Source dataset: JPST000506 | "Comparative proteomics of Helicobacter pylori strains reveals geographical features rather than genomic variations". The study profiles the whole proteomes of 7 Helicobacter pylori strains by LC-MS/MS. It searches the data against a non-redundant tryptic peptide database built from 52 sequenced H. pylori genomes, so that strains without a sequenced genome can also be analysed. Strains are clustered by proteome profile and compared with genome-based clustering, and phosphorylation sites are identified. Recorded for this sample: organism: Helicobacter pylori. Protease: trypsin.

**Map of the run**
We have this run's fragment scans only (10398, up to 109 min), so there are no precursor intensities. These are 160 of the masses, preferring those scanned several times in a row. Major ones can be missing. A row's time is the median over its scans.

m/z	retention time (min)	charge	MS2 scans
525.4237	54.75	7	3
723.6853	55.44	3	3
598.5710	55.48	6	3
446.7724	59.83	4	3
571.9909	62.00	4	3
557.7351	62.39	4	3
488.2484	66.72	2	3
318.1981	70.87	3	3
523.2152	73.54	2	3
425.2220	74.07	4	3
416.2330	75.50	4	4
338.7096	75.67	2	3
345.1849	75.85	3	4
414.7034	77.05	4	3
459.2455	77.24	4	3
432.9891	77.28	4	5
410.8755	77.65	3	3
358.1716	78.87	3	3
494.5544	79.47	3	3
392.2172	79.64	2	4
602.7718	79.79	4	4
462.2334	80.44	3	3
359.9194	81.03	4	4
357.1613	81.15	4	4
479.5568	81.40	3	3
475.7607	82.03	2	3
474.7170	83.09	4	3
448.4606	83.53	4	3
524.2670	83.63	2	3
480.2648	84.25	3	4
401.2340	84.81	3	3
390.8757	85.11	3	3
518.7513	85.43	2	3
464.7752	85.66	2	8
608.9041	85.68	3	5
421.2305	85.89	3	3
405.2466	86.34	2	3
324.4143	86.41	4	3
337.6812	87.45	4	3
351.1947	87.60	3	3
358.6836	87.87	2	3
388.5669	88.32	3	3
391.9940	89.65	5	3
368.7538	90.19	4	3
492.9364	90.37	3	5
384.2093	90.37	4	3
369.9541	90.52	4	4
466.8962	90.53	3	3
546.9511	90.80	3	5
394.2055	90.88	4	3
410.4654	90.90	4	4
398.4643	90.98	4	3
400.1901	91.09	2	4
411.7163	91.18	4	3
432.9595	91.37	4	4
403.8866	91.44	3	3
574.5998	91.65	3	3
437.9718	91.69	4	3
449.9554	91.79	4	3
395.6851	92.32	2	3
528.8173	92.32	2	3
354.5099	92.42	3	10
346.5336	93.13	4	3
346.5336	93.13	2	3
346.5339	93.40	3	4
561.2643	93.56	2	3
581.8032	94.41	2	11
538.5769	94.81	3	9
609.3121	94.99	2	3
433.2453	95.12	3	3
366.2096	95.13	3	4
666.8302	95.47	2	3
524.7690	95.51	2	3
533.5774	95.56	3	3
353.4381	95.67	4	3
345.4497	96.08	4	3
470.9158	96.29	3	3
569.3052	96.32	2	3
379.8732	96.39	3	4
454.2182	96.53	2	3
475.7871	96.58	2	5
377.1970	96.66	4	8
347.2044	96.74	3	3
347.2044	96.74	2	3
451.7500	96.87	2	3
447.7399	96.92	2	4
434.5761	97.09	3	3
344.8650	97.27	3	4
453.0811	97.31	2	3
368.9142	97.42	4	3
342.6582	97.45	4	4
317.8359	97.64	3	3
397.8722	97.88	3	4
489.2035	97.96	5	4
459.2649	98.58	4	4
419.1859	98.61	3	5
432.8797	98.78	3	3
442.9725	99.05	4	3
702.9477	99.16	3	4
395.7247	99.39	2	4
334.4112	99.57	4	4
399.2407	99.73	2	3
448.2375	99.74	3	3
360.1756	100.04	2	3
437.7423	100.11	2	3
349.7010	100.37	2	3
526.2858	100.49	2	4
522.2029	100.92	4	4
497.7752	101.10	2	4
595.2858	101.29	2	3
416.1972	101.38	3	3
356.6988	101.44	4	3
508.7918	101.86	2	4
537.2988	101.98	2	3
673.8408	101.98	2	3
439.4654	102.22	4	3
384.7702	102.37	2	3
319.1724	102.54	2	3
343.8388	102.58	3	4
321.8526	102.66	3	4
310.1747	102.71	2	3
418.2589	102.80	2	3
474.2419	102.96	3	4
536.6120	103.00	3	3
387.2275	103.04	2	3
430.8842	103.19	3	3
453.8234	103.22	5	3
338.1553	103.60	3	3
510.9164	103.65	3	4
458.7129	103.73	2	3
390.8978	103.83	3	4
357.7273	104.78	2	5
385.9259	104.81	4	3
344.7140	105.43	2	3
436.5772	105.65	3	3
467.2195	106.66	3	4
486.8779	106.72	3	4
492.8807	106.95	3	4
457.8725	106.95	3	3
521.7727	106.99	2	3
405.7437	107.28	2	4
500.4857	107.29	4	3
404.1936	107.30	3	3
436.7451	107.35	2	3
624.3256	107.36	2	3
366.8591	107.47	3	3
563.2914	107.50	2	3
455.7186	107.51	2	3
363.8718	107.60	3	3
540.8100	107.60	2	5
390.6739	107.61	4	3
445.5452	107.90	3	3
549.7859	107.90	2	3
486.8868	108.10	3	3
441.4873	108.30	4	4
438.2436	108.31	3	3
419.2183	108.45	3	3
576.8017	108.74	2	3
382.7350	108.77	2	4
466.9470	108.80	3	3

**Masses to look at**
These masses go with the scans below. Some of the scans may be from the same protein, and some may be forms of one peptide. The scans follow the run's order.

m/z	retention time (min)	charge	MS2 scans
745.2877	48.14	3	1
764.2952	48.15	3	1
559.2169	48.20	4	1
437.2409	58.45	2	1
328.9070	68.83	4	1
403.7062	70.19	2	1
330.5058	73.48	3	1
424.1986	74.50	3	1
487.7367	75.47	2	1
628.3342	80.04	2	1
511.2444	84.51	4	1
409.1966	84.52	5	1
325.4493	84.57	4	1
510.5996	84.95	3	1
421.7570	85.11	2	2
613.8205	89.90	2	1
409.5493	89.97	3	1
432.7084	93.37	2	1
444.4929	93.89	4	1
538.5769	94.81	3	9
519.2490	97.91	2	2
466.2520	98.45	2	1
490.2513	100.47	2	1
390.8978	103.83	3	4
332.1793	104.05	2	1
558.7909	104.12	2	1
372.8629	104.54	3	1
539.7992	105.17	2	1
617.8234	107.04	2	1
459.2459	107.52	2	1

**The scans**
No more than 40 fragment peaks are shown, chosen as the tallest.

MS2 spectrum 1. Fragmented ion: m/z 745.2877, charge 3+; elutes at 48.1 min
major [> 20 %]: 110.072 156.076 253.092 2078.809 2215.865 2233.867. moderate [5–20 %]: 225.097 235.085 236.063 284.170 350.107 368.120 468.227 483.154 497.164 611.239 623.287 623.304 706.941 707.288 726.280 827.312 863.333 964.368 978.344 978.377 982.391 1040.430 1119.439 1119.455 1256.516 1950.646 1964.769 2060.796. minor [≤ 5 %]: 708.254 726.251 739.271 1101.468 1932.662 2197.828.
Rank 1: DHDDKDHDHHDEDHSDKH
Posterior probability: 0.99
Fragment matches:
* 110.072 = Imm-H
* 156.076 = y1
* 225.097 = a2
* 235.085 = b2-H2O
* 253.092 = b2
* 284.170 = y2
* 350.107 = b3-H2O
* 368.120 = b3
* 468.227 = y4-H2O
* 483.154 = b4
* 497.164 = int. HDED
* 611.239 = b5
* 623.287 = y5
* 706.941 = y17 3+
* 707.288 = y17 3+ isotope
* 708.254 = b6-H2O
* 726.280 = b6
* 739.271 = parent-H2O 3+
* 863.333 = b7
* 964.368 = y8-H2O
* 978.344 = b8
* 982.391 = y8
* 1101.468 = y9-H2O
* 1119.439 = y9
* 1256.516 = y10
* 1932.662 = b16-H2O
* 1950.646 = b16
* 1964.769 = y16-NH3
* 2060.796 = b17-H2O
* 2078.809 = b17
* 2233.867 = parent

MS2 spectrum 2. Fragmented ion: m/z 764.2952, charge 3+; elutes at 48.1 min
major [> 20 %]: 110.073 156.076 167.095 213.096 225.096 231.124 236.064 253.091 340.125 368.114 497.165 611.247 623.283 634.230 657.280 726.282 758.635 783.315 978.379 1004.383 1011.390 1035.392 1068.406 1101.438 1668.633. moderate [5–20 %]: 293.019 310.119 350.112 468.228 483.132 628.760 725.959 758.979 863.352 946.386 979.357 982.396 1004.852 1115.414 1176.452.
Rank 1: DHDDKDHDHH[Carbamidomethyl]DEDHSDKH
Posterior probability: 0.45
Lower-ranked matches: DHDDKDH[Carbamidomethyl]DHHDEDHSDKH (0.15); DHDDKDHDH[Carbamidomethyl]HDEDHSDKH (0.10)
Too few site-determining ions to place the modification firmly.
Fragment matches (first sequence):
* 110.073 = Imm-H
* 156.076 = y1
* 225.096 = a2
* 253.091 = b2
* 310.119 = int. H[Carbamidomethyl]D
* 340.125 = a3
* 350.112 = b3-H2O
* 368.114 = b3
* 468.228 = y4-H2O
* 483.132 = b4
* 497.165 = int. DEDH
* 611.247 = b5
* 623.283 = y5
* 657.280 = y10 2+
* 725.959 = y17 3+
* 726.282 = b6
* 758.635 = parent-NH3 3+
* 758.979 = parent-NH3 3+ isotope
* 783.315 = y12 2+
* 863.352 = b7
* 978.379 = b8
* 982.396 = y8
* 1004.383 = b16 2+
* 1011.390 = y16-NH3 2+
* 1068.406 = b17 2+
* 1115.414 = b9
* 1176.452 = y9
* 1668.633 = b13

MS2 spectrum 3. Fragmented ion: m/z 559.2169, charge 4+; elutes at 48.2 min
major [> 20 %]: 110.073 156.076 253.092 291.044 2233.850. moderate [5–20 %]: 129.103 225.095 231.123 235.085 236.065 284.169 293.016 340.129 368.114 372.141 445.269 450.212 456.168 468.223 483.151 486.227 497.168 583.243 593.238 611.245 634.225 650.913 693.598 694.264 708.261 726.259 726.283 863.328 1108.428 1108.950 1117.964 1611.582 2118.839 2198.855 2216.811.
Same neutral mass as scan 1, at another charge and at about the same time. Shared peaks include scan 1's b2, b3, b4, b5, b7, y1 and y2.
Rank 1: DHDDKDHDHHDEDHSDKH
Posterior probability: 0.99
Fragment matches:
* 110.073 = Imm-H
* 156.076 = y1
* 225.095 = a2
* 235.085 = b2-H2O
* 253.092 = b2
* 284.169 = y2
* 340.129 = a3
* 368.114 = b3
* 468.223 = y4-H2O
* 483.151 = b4
* 486.227 = y4
* 497.168 = int. HDED
* 583.243 = a5
* 593.238 = b5-H2O
* 611.245 = b5
* 650.913 = b16 3+
* 693.598 = b17 3+
* 708.261 = b6-H2O
* 726.259 = b6
* 863.328 = b7
* 1611.582 = b13
* 2118.839 = y17
* 2233.850 = parent

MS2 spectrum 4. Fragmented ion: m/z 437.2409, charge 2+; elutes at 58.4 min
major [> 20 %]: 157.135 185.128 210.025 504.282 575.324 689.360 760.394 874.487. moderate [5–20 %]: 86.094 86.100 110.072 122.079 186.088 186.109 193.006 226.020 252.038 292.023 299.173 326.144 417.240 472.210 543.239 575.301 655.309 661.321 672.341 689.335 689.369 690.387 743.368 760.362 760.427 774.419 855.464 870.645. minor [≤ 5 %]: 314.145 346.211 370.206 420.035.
Rank 1: LANASAQAK
Posterior probability: 0.75
Lower-ranked matches: IANASAQAK (0.20)
Leucine and isoleucine cannot be told apart here.
Fragment matches (first sequence):
* 86.094 = Imm-L/I
* 157.135 = a2
* 185.128 = b2
* 186.088 = int. AN
* 299.173 = b3
* 346.211 = y3
* 370.206 = b4
* 417.240 = y4
* 504.282 = y5
* 575.324 = y6
* 672.341 = y7-NH3
* 689.360 = y7
* 743.368 = y8-NH3
* 760.394 = y8

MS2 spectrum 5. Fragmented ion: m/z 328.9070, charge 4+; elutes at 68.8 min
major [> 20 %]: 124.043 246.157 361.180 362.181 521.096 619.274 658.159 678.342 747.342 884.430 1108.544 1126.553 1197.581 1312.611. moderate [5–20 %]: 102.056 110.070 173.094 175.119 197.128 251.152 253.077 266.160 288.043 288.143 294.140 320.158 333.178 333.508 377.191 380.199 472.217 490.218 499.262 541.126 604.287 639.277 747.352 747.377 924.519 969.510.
Rank 1: DAELHKEEDAR
Posterior probability: 0.99
Fragment matches:
* 102.056 = Imm-E
* 110.070 = Imm-H
* 175.119 = y1
* 246.157 = y2
* 251.152 = int. LH
* 266.160 = int. HK
* 333.178 = y8 3+
* 361.180 = y3
* 362.181 = int. ELH-H2O
* 380.199 = int. ELH
* 472.217 = y4-H2O
* 490.218 = y4
* 499.262 = y8 2+
* 619.274 = y5
* 747.352 = y6
* 884.430 = y7
* 1108.544 = y9-H2O
* 1126.553 = y9
* 1197.581 = y10
* 1312.611 = parent

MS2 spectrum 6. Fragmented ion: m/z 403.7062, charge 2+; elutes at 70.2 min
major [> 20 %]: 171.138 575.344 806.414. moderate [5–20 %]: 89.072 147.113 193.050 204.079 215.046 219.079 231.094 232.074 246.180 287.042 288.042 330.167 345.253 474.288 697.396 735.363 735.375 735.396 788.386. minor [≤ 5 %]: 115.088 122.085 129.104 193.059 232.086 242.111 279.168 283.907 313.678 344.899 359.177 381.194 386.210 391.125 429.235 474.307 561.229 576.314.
Rank 1: AC[Carbamidomethyl]TEVVK
Posterior probability: 0.99
Fragment matches:
* 129.104 = y1-H2O
* 147.113 = y1
* 204.079 = a2
* 231.094 = int. TE
* 232.074 = b2
* 246.180 = y2
* 279.168 = y5-H2O 2+
* 330.167 = int. TEV
* 345.253 = y3
* 359.177 = y6-H2O 2+
* 391.125 = int. C[Carbamidomethyl]TE
* 429.235 = int. TEVV
* 474.288 = y4
* 561.229 = b5
* 575.344 = y5
* 735.375 = y6
* 806.414 = parent

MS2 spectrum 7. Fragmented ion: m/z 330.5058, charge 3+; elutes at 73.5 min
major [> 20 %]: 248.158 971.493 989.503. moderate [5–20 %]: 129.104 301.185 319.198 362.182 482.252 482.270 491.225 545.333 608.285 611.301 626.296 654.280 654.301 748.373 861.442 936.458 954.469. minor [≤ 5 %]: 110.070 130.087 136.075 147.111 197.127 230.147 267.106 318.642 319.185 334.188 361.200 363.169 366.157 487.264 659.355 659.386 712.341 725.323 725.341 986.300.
Rank 1: QLHEYATK
Posterior probability: 0.99
Fragment matches:
* 110.070 = Imm-H
* 129.104 = y1-H2O
* 130.087 = y1-NH3
* 136.075 = Imm-Y
* 147.111 = y1
* 230.147 = y2-H2O
* 248.158 = y2
* 301.185 = y3-H2O
* 319.198 = y3
* 361.200 = b3-H2O
* 362.182 = b3-NH3
* 363.169 = b6-NH3 2+
* 482.252 = y4
* 491.225 = b4-NH3
* 611.301 = y5
* 654.280 = b5-NH3
* 725.323 = b6-NH3
* 748.373 = y6
* 861.442 = y7
* 989.503 = parent

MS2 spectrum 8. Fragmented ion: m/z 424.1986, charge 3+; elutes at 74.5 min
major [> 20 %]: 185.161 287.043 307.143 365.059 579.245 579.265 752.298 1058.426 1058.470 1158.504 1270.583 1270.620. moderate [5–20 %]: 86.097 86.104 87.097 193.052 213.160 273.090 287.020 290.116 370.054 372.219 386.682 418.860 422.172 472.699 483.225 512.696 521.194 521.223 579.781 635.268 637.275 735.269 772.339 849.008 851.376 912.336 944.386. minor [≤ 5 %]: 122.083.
Rank 1: LVNGDHNVDC[Carbamidomethyl]K
Posterior probability: 0.99
Fragment matches:
* 86.097 = Imm-L/I
* 185.161 = a2
* 213.160 = b2
* 290.116 = y2-NH3
* 307.143 = y2
* 386.682 = y6 2+
* 422.172 = y3
* 472.699 = y8 2+
* 521.194 = y9-NH3 2+
* 579.245 = y10 2+
* 635.268 = y5
* 772.339 = y6
* 944.386 = y8
* 1058.426 = y9
* 1270.583 = parent

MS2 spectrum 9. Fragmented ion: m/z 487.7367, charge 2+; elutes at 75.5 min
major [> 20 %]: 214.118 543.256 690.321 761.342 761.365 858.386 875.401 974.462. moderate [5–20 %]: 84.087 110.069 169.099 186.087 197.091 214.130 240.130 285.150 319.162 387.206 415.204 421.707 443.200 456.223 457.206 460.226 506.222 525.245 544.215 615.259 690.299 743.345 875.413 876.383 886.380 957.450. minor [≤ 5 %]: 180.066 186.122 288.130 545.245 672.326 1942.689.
Rank 1: VNAFSHGDK
Posterior probability: 0.99
Fragment matches:
* 110.069 = Imm-H
* 186.087 = int. NA
* 186.122 = a2
* 197.091 = b2-NH3
* 214.118 = b2
* 285.150 = b3
* 319.162 = y3
* 415.204 = b4-NH3
* 443.200 = int. AFSH
* 456.223 = y4
* 525.245 = y5-H2O
* 543.256 = y5
* 672.326 = y6-H2O
* 690.321 = y6
* 743.345 = y7-H2O
* 761.365 = y7
* 858.386 = y8-NH3
* 875.401 = y8
* 974.462 = parent

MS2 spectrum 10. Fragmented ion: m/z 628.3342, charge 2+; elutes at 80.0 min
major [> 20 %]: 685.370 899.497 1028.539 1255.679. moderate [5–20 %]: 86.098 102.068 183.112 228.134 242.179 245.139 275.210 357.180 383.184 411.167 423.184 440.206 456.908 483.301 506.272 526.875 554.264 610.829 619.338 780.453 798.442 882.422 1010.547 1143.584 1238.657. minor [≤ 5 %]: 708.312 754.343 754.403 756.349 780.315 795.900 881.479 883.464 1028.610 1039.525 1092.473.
Rank 1: LNETLSDHAKK
Posterior probability: 0.99
Fragment matches:
* 86.098 = Imm-L/I
* 228.134 = b2
* 275.210 = y2
* 357.180 = b3
* 411.167 = int. SDHA
* 440.206 = b4-H2O
* 483.301 = y4
* 506.272 = y9-NH3 2+
* 619.338 = parent-H2O 2+
* 685.370 = y6
* 756.349 = b7-NH3
* 780.453 = y7-H2O
* 798.442 = y7
* 881.479 = y8-H2O
* 899.497 = y8
* 1010.547 = y9-H2O
* 1028.539 = y9
* 1255.679 = parent

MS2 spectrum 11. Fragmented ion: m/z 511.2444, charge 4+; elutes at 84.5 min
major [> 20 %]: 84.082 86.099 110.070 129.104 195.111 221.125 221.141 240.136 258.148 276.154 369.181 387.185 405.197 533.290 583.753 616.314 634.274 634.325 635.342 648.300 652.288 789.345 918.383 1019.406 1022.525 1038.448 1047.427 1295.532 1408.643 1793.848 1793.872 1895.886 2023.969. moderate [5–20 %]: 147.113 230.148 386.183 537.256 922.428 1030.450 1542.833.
Rank 1: TFHQRHDDEEITKEEK
Posterior probability: 0.99
Fragment matches:
* 84.082 = Imm-K-NH3
* 86.099 = Imm-L/I
* 110.070 = Imm-H
* 129.104 = y1-H2O
* 147.113 = y1
* 221.125 = a2
* 230.148 = int. TK
* 258.148 = y2-H2O
* 276.154 = y2
* 386.183 = b3
* 387.185 = y3-H2O
* 405.197 = y3
* 533.290 = y4
* 537.256 = int. QRHD
* 583.753 = b9 2+
* 616.314 = y5-H2O
* 634.325 = y5
* 922.428 = b7
* 1295.532 = b10
* 1408.643 = b11
* 1793.848 = y14
* 1895.886 = b15

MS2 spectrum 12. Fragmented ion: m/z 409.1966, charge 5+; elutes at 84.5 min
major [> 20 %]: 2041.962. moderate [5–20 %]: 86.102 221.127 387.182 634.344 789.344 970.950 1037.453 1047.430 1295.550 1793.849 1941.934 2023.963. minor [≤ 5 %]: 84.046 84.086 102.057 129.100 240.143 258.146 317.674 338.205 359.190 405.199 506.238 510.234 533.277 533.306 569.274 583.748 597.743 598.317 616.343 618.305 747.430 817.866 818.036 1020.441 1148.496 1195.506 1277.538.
The same neutral mass as scan 11, in a different charge state and at about the same time. Shared peaks include scan 11's b9 2+, b10, y3 and y14.
Rank 1: TFHQRHDDEEITKEEK
Posterior probability: 0.99
Fragment matches:
* 84.046 = Imm-E-H2O
* 102.057 = Imm-E
* 129.100 = y1-H2O
* 221.127 = a2
* 258.146 = y2-H2O
* 317.674 = y5 2+
* 359.190 = int. TKE
* 387.182 = y3-H2O
* 405.199 = y3
* 510.234 = y12 3+
* 533.306 = y4
* 583.748 = b9 2+
* 616.343 = y5-H2O
* 618.305 = y10 2+
* 634.344 = y5
* 747.430 = y6
* 970.950 = y15 2+
* 1020.441 = b8-NH3
* 1037.453 = b8
* 1148.496 = b9-H2O
* 1277.538 = b10-H2O
* 1295.550 = b10
* 1793.849 = y14
* 2041.962 = parent

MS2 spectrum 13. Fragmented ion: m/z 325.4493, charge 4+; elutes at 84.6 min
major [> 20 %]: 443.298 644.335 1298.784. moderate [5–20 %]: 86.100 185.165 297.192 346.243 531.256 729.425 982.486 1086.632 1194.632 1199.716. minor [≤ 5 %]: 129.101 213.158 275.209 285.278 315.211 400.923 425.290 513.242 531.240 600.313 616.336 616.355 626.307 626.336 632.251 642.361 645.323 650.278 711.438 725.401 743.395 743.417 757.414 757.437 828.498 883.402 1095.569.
Rank 1: VIDRGTTIPAKK
Posterior probability: 0.99
Fragment matches:
* 129.101 = y1-H2O
* 185.165 = a2
* 213.158 = b2
* 275.209 = y2
* 297.192 = int. PAK
* 346.243 = y3
* 425.290 = y4-H2O
* 443.298 = y4
* 642.361 = b6
* 725.401 = b7-H2O
* 743.395 = b7
* 1086.632 = y10
* 1199.716 = y11
* 1298.784 = parent

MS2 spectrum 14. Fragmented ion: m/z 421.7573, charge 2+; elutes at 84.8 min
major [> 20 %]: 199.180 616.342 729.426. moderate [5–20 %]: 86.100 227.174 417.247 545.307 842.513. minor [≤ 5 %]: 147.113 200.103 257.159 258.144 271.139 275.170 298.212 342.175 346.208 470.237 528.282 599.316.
Rank 1: LLAQAAQK
Posterior probability: 0.99
Fragment matches:
* 147.113 = y1
* 199.180 = a2
* 200.103 = int. AQ
* 227.174 = b2
* 257.159 = y2-H2O
* 258.144 = y2-NH3
* 271.139 = int. AQA
* 275.170 = y2
* 298.212 = b3
* 342.175 = int. AQAA
* 346.208 = y3
* 417.247 = y4
* 528.282 = y5-NH3
* 545.307 = y5
* 599.316 = y6-NH3
* 616.342 = y6
* 729.426 = y7
* 842.513 = parent

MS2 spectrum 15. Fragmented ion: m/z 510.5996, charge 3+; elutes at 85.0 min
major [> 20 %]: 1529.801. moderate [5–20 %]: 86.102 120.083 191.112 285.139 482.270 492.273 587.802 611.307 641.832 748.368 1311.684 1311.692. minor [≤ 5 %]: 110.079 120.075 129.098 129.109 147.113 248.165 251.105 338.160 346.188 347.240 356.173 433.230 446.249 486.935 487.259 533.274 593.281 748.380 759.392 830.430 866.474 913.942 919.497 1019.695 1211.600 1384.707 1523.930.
Relative to scan 7, this peptide measures about 540.28 Da heavier. Recurring here: that scan's y1, y2, y5 and y6.
Rank 1: AFHK[Carbamidomethyl]QLHEYATK
Posterior probability: 0.60
Lower-ranked matches: AFHKQLH[Carbamidomethyl]EYATK (0.05)
Too few site-determining ions to place the modification firmly.
Fragment matches (first sequence):
* 120.083 = Imm-F
* 147.113 = y1
* 248.165 = y2
* 338.160 = b3-H2O
* 356.173 = b3
* 482.270 = y4
* 611.307 = y5
* 641.832 = b10 2+
* 748.368 = y6
* 919.497 = b7
* 1211.600 = b9
* 1311.684 = y10
* 1529.801 = parent

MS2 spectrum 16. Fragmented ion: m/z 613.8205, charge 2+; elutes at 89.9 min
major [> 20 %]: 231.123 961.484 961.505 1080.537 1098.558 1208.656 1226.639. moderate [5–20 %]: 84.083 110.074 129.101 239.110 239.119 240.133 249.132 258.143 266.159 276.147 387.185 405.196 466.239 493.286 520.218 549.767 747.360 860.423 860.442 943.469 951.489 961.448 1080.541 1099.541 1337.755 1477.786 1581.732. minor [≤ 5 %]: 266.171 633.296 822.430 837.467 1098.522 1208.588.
Rank 1: KHTLNLDEEK
Posterior probability: 0.99
Fragment matches:
* 84.083 = Imm-K-NH3
* 110.074 = Imm-H
* 129.101 = y1-H2O
* 249.132 = b2-NH3
* 258.143 = y2-H2O
* 266.159 = b2
* 276.147 = y2
* 387.185 = y3-H2O
* 405.196 = y3
* 466.239 = int. HTLN
* 520.218 = y4
* 549.767 = y9 2+
* 633.296 = y5
* 747.360 = y6
* 822.430 = b7
* 860.442 = y7
* 943.469 = y8-H2O
* 951.489 = b8
* 961.484 = y8
* 1080.537 = b9
* 1098.558 = y9
* 1226.639 = parent

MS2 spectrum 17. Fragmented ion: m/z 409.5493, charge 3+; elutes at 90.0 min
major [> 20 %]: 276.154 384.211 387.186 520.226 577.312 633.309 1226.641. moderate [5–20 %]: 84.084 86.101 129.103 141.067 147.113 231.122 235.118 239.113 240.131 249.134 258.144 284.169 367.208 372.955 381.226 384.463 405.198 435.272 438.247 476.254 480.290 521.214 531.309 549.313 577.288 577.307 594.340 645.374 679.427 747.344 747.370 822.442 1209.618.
Same neutral mass as scan 16, at another charge and at about the same time. Shared peaks include that scan's b7, y2, y3, y4, y5 and y6.
Rank 1: KHTLNLDEEK
Posterior probability: 0.99
Fragment matches:
* 129.103 = y1-H2O
* 147.113 = y1
* 239.113 = int. HT
* 249.134 = b2-NH3
* 258.144 = y2-H2O
* 276.154 = y2
* 367.208 = b3
* 387.186 = y3-H2O
* 405.198 = y3
* 476.254 = b8 2+
* 480.290 = b4
* 520.226 = y4
* 577.312 = b5-NH3
* 594.340 = b5
* 633.309 = y5
* 747.344 = y6
* 822.442 = b7
* 1226.641 = parent

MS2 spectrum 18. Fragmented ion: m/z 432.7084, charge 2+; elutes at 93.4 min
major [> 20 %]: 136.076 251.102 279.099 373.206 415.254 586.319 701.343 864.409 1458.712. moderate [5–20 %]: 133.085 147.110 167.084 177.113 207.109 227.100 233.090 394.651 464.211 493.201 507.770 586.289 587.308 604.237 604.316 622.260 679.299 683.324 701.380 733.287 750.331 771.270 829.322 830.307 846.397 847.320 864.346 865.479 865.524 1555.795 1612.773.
Rank 1: YDGGVPEK
Posterior probability: 0.99
Fragment matches:
* 136.076 = Imm-Y
* 147.110 = y1
* 227.100 = int. PE
* 251.102 = a2
* 279.099 = b2
* 373.206 = y3
* 586.319 = y6
* 683.324 = y7-H2O
* 701.343 = y7
* 864.409 = parent

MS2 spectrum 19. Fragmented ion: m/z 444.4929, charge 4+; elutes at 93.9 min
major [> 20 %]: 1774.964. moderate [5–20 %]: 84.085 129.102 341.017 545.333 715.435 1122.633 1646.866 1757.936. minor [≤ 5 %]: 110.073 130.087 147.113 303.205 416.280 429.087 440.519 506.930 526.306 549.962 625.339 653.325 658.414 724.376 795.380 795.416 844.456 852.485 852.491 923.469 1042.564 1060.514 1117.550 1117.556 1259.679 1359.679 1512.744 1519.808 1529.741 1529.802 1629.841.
Rank 1: KKGSDHAAQHGIELGVK
Posterior probability: 0.99
Fragment matches:
* 110.073 = Imm-H
* 129.102 = b2 2+
* 130.087 = y1-NH3
* 147.113 = y1
* 303.205 = y3
* 416.280 = y4
* 506.930 = y15 3+
* 526.306 = y10 2+
* 545.333 = y5
* 625.339 = a6
* 653.325 = b6
* 658.414 = y6
* 715.435 = y7
* 724.376 = b7
* 795.416 = b8
* 852.491 = y8
* 923.469 = b9
* 1060.514 = b10
* 1117.550 = b11
* 1122.633 = y11
* 1259.679 = y12
* 1359.679 = b13
* 1512.744 = b15-NH3
* 1529.802 = b15
* 1629.841 = y16-NH3
* 1646.866 = y16
* 1774.964 = parent

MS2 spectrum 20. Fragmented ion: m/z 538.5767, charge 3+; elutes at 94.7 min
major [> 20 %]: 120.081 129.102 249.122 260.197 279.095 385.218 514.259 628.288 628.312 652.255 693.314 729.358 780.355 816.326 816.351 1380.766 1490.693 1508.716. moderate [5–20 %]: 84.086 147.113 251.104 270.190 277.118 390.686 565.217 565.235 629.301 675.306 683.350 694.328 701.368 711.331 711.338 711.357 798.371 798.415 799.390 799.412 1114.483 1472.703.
Rank 1: RLDENTSSDNFM[Carbamidomethyl]K
Posterior probability: 0.55
Lower-ranked matches: RLDENTSSD[Carbamidomethyl]NFMK (0.20)
Too few site-determining ions to place the modification firmly.
Fragment matches (first sequence):
* 120.081 = Imm-F
* 129.102 = y1-H2O
* 147.113 = y1
* 249.122 = b4-NH3 2+
* 270.190 = b2
* 385.218 = b3
* 390.686 = y6-H2O 2+
* 514.259 = b4
* 565.217 = int. DNFM[Carbamidomethyl]
* 628.312 = b5
* 693.314 = y5-H2O
* 694.328 = y5-H2O isotope
* 701.368 = a6
* 711.331 = y5
* 711.338 = b6-H2O
* 729.358 = b6
* 780.355 = y6-H2O
* 798.371 = y6
* 1114.483 = b10-H2O

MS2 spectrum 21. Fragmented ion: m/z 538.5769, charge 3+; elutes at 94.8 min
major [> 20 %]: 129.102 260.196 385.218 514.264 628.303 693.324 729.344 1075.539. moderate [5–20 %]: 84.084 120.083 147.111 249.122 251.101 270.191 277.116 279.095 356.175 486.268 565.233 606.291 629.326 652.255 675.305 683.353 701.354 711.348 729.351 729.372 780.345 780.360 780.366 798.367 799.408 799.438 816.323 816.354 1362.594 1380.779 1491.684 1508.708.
Rank 1: RLDENTSSDNFM[Carbamidomethyl]K
Posterior probability: 0.55
Lower-ranked matches: RLDENTSSD[Carbamidomethyl]NFMK (0.15)
Too few site-determining ions to place the modification firmly.
Fragment matches (first sequence):
* 120.083 = Imm-F
* 129.102 = y1-H2O
* 147.111 = y1
* 249.122 = b4-NH3 2+
* 270.191 = b2
* 356.175 = b6-H2O 2+
* 385.218 = b3
* 486.268 = a4
* 514.264 = b4
* 628.303 = b5
* 701.354 = a6
* 711.348 = b6-H2O
* 729.351 = b6
* 780.345 = y6-H2O

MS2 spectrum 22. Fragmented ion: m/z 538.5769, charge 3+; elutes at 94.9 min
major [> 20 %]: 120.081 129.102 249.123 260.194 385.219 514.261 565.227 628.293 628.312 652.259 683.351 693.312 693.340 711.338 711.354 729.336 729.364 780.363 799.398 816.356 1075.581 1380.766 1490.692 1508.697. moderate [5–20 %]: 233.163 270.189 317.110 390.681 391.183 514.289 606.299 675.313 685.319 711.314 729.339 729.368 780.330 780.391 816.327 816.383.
Rank 1: RLDENTSSDNFM[Carbamidomethyl]K
Posterior probability: 0.55
Lower-ranked matches: RLDENTSSD[Carbamidomethyl]NFMK (0.15)
Too few site-determining ions to place the modification firmly.
Fragment matches (first sequence):
* 120.081 = Imm-F
* 129.102 = y1-H2O
* 249.123 = b4-NH3 2+
* 270.189 = b2
* 317.110 = int. SDN
* 385.219 = b3
* 390.681 = y6-H2O 2+
* 514.261 = b4
* 628.312 = b5
* 693.312 = y5-H2O
* 711.314 = y5
* 711.338 = b6-H2O
* 729.336 = y12 2+
* 729.364 = b6
* 780.330 = y6-H2O
* 816.383 = b7

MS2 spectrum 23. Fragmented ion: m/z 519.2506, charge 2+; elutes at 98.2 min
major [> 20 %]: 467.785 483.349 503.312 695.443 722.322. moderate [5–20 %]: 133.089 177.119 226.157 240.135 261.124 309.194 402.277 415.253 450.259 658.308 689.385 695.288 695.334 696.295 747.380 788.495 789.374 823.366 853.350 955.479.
Rank 1: no peptide assigned

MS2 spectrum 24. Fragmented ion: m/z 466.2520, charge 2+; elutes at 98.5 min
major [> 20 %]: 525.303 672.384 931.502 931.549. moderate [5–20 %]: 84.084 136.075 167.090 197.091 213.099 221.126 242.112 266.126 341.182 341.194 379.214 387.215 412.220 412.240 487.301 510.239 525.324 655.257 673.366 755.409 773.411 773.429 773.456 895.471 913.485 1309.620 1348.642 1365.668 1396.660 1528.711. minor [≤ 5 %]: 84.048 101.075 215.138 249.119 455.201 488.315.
Rank 1: GTTFLAH[Carbamidomethyl]K
Posterior probability: 0.70
Fragment matches:
* 84.084 = Imm-K-NH3
* 242.112 = b3-H2O
* 341.194 = y2
* 379.214 = int. LAH[Carbamidomethyl]
* 387.215 = y6 2+
* 412.240 = y3
* 525.324 = y4
* 672.384 = y5
* 755.409 = y6-H2O
* 773.429 = y6
* 931.502 = parent

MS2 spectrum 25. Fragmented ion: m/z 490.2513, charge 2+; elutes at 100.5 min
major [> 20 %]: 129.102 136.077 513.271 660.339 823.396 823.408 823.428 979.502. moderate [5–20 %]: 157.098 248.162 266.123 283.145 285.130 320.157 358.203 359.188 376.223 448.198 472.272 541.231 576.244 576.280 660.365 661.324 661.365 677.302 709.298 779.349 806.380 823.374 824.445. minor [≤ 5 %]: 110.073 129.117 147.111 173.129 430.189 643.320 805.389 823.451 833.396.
Rank 1: GVYFHQTK
Posterior probability: 0.99
Fragment matches:
* 110.073 = Imm-H
* 129.102 = a2
* 136.077 = Imm-Y
* 147.111 = y1
* 157.098 = b2
* 248.162 = y2
* 266.123 = int. HQ
* 285.130 = int. FH
* 320.157 = b3
* 358.203 = y3-H2O
* 359.188 = y3-NH3
* 376.223 = y3
* 448.198 = int. YFH
* 513.271 = y4
* 643.320 = y5-NH3
* 660.339 = y5
* 805.389 = y6-H2O
* 806.380 = y6-NH3
* 823.408 = y6
* 833.396 = b7
* 979.502 = parent

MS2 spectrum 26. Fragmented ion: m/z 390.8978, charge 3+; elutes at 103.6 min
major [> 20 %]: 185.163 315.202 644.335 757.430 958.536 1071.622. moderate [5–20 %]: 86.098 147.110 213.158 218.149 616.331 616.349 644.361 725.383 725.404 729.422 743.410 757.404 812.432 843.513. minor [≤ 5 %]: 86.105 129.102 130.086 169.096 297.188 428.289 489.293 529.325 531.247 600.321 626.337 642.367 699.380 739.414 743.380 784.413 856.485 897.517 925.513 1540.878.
Compared with scan 13, the neutral mass is about 128.10 Da lighter. The peaks in common include that scan's b2, b6 and b7. Shifted by that mass: scan 13's y2 to 147.110 (y1 here), y3 to 218.149 (y2 here), y4 to 315.202 (y3 here), y10 to 958.536 (y9 here), y11 to 1071.622 (y10 here).
Rank 1: VIDRGTTIPAK
Posterior probability: 0.99
Fragment matches:
* 86.098 = Imm-L/I
* 129.102 = y1-H2O
* 130.086 = y1-NH3
* 147.110 = y1
* 169.096 = int. PA
* 185.163 = a2
* 213.158 = b2
* 218.149 = y2
* 297.188 = y3-H2O
* 315.202 = y3
* 428.289 = y4
* 529.325 = y5
* 642.367 = b6
* 725.404 = b7-H2O
* 743.410 = b7
* 843.513 = y8
* 856.485 = b8
* 958.536 = y9
* 1071.622 = y10

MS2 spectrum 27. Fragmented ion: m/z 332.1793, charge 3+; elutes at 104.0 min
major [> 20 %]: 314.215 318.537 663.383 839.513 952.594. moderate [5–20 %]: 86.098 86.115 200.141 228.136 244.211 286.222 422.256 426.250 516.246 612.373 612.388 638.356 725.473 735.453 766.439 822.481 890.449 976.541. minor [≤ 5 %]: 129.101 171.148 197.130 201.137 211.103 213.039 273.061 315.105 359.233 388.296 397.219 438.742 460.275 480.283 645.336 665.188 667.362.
Rank 1: unknown

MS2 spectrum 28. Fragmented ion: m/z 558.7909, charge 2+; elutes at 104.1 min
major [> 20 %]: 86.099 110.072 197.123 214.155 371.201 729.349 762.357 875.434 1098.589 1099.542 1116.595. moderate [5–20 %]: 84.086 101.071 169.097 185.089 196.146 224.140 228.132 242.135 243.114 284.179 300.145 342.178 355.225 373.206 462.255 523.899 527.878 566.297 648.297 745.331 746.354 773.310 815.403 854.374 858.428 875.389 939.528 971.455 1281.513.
Rank 1: QILNNYSHK
Posterior probability: 0.99
Fragment matches:
* 86.099 = Imm-L/I
* 101.071 = a1
* 110.072 = Imm-H
* 214.155 = a2
* 224.140 = b2-H2O
* 228.132 = int. LN
* 284.179 = y2
* 342.178 = int. LNN
* 355.225 = b3
* 371.201 = y3
* 566.297 = b5-NH3
* 648.297 = y5
* 729.349 = b6-NH3
* 745.331 = y6-NH3
* 746.354 = b6
* 762.357 = y6
* 815.403 = b7-H2O
* 858.428 = y7-NH3
* 875.434 = y7
* 971.455 = y8-NH3

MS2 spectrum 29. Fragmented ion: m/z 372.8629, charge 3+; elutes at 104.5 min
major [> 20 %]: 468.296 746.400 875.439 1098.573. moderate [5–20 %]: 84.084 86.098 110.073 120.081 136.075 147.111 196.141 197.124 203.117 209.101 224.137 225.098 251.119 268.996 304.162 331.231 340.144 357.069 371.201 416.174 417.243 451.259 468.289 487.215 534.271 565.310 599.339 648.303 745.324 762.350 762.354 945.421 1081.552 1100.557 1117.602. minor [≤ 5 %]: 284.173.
The same neutral mass as scan 28, in a different charge state and at about the same time. Shared peaks include that scan's y2, y3, y5, y6 and y7.
Rank 1: QILNNYSHK
Posterior probability: 0.99
Fragment matches:
* 84.084 = Imm-K-NH3
* 86.098 = Imm-L/I
* 110.073 = Imm-H
* 136.075 = Imm-Y
* 147.111 = y1
* 224.137 = b2-H2O
* 225.098 = int. SH
* 284.173 = y2
* 371.201 = y3
* 451.259 = b4-H2O
* 534.271 = y4
* 565.310 = b5-H2O
* 648.303 = y5
* 745.324 = y6-NH3
* 746.400 = b6
* 762.354 = y6
* 875.439 = y7

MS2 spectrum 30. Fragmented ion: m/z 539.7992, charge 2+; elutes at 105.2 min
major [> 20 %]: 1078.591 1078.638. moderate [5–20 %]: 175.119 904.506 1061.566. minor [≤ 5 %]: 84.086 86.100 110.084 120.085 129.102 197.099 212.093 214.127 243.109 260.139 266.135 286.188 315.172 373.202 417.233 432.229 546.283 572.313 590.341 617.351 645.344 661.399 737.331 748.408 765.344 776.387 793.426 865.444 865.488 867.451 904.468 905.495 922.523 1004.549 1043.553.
Rank 1: GRGFAGVMKR
Posterior probability: 0.99
Fragment matches:
* 175.119 = y1
* 197.099 = b2-NH3
* 214.127 = b2
* 286.188 = y2-NH3
* 417.233 = y3-NH3
* 546.283 = b6
* 590.341 = y5
* 617.351 = a7
* 645.344 = b7
* 661.399 = y6
* 776.387 = b8
* 865.488 = y8
* 904.468 = b9
* 1004.549 = y9-NH3
* 1078.591 = parent

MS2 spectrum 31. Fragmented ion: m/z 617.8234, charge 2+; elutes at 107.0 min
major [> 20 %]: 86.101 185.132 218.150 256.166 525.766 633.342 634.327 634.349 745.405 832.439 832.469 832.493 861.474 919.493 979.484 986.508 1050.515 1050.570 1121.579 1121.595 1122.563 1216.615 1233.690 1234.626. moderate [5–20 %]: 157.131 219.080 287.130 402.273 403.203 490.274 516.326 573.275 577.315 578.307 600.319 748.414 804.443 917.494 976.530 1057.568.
Rank 1: IASMSQTNALAK
Posterior probability: 0.98
Fragment matches:
* 157.131 = a2
* 185.132 = b2
* 218.150 = y2
* 256.166 = int. ALA
* 402.273 = y4
* 403.203 = b4
* 516.326 = y5
* 525.766 = y10 2+
* 600.319 = y6-NH3
* 745.405 = y7
* 832.439 = y8
* 1050.515 = y10
* 1121.579 = y11

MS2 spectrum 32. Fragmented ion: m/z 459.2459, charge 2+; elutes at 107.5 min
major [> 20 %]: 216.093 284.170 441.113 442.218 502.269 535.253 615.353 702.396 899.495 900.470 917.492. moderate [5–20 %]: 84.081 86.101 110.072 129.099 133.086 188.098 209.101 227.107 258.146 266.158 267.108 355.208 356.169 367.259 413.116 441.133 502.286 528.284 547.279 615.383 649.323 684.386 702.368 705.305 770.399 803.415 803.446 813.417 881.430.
Rank 1: NTSIFAHK
Posterior probability: 0.99
Fragment matches:
* 84.081 = Imm-K-NH3
* 110.072 = Imm-H
* 129.099 = y1-H2O
* 188.098 = a2
* 216.093 = b2
* 266.158 = y2-H2O
* 284.170 = y2
* 355.208 = y3
* 356.169 = int. FAH
* 502.269 = y4
* 615.353 = y5
* 684.386 = y6-H2O
* 702.396 = y6
* 803.446 = y7

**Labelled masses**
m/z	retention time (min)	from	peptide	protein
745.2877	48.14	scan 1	DHDDKDHDHHDEDHSDKH	DUF1104 domain-containing protein (A0A7K1P0Q4)
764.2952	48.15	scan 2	DHDDKDHDHH[Carbamidomethyl]DEDHSDKH (only a guess)	DUF1104 domain-containing protein (A0A7K1P0Q4), if the peptide is right
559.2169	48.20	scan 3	DHDDKDHDHHDEDHSDKH	DUF1104 domain-containing protein (A0A7K1P0Q4)
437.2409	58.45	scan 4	LANASAQAK (I or L uncertain)	babB
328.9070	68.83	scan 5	DAELHKEEDAR	a variant or close relative of dnaK
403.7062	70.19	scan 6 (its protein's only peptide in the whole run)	AC[Carbamidomethyl]TEVVK	a variant or close relative of ilvE (rests on one peptide)
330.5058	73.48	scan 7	QLHEYATK	DUF1104 domain-containing protein (A0A7K1P0Q4)
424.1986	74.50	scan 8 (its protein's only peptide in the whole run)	LVNGDHNVDC[Carbamidomethyl]K	Alkylphosphonate utilization protein (A0ABD7CCA4) (rests on one peptide)
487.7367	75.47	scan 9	VNAFSHGDK	a variant or close relative of tlpB
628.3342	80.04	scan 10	LNETLSDHAKK	NAD(P)H-dependent oxidoreductase (A0A5M8VN75)
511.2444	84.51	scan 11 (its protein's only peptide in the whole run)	TFHQRHDDEEITKEEK	a variant or close relative of cagN (rests on one peptide)
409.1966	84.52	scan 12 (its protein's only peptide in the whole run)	TFHQRHDDEEITKEEK	a variant or close relative of cagN (rests on one peptide)
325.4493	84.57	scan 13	VIDRGTTIPAKK	dnaK
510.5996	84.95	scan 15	AFHK[Carbamidomethyl]QLHEYATK (uncertain)	DUF1104 domain-containing protein (A0A7K1P0Q4), if the peptide is right
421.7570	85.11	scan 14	LLAQAAQK	dnaK
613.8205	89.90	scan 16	KHTLNLDEEK	M3 family oligoendopeptidase (A0ABD7CBI4)
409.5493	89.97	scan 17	KHTLNLDEEK	M3 family oligoendopeptidase (A0ABD7CBI4)
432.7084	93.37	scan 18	YDGGVPEK	tlpB
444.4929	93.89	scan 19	KKGSDHAAQHGIELGVK	babB
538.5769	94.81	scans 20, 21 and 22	RLDENTSSDNFM[Carbamidomethyl]K (uncertain)	L-glutamate gamma-semialdehyde dehydrogenase (A0A6F8ESG6), if the peptide is right
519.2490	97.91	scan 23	unknown	-
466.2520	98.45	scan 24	GTTFLAH[Carbamidomethyl]K (uncertain)	pgk, if the peptide is right
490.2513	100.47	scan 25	GVYFHQTK	ABC transporter substrate-binding protein (A0ABD7CB08)
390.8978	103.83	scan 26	VIDRGTTIPAK	dnaK
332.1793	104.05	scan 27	unknown	-
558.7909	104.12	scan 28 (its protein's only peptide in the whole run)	QILNNYSHK	hefA (rests on one peptide)
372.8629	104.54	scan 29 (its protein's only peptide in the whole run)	QILNNYSHK	hefA (rests on one peptide)
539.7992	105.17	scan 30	GRGFAGVMKR	rplC
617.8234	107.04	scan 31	IASMSQTNALAK	a variant or close relative of acnB
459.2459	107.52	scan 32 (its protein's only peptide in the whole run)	NTSIFAHK	Lipoprotein (A0A2T6VYE5) (rests on one peptide)

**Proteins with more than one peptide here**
- Scans 1, 3 and 7: 2 peptides of DUF1104 domain-containing protein (F7218_05370, A0A7K1P0Q4). These scans cover residues 68-75 and 139-156 of its 156 residues. Scans 2 and 15 may belong here too.
- Scans 4 and 19: 2 peptides of Adhesin-binding fucosylated histo-blood group antigen (babB, Q7WV77). These scans cover residues 375-383 and 693-709 of its 734 residues.
- Scans 5, 13, 14 and 26: 4 peptides of Chaperone protein DnaK (dnaK, P55994) or of its close relatives.
- Scans 9 and 18: 2 peptides of Methyl-accepting chemotaxis protein TlpB (tlpB, A0A7K1NYX8) or of its close relatives.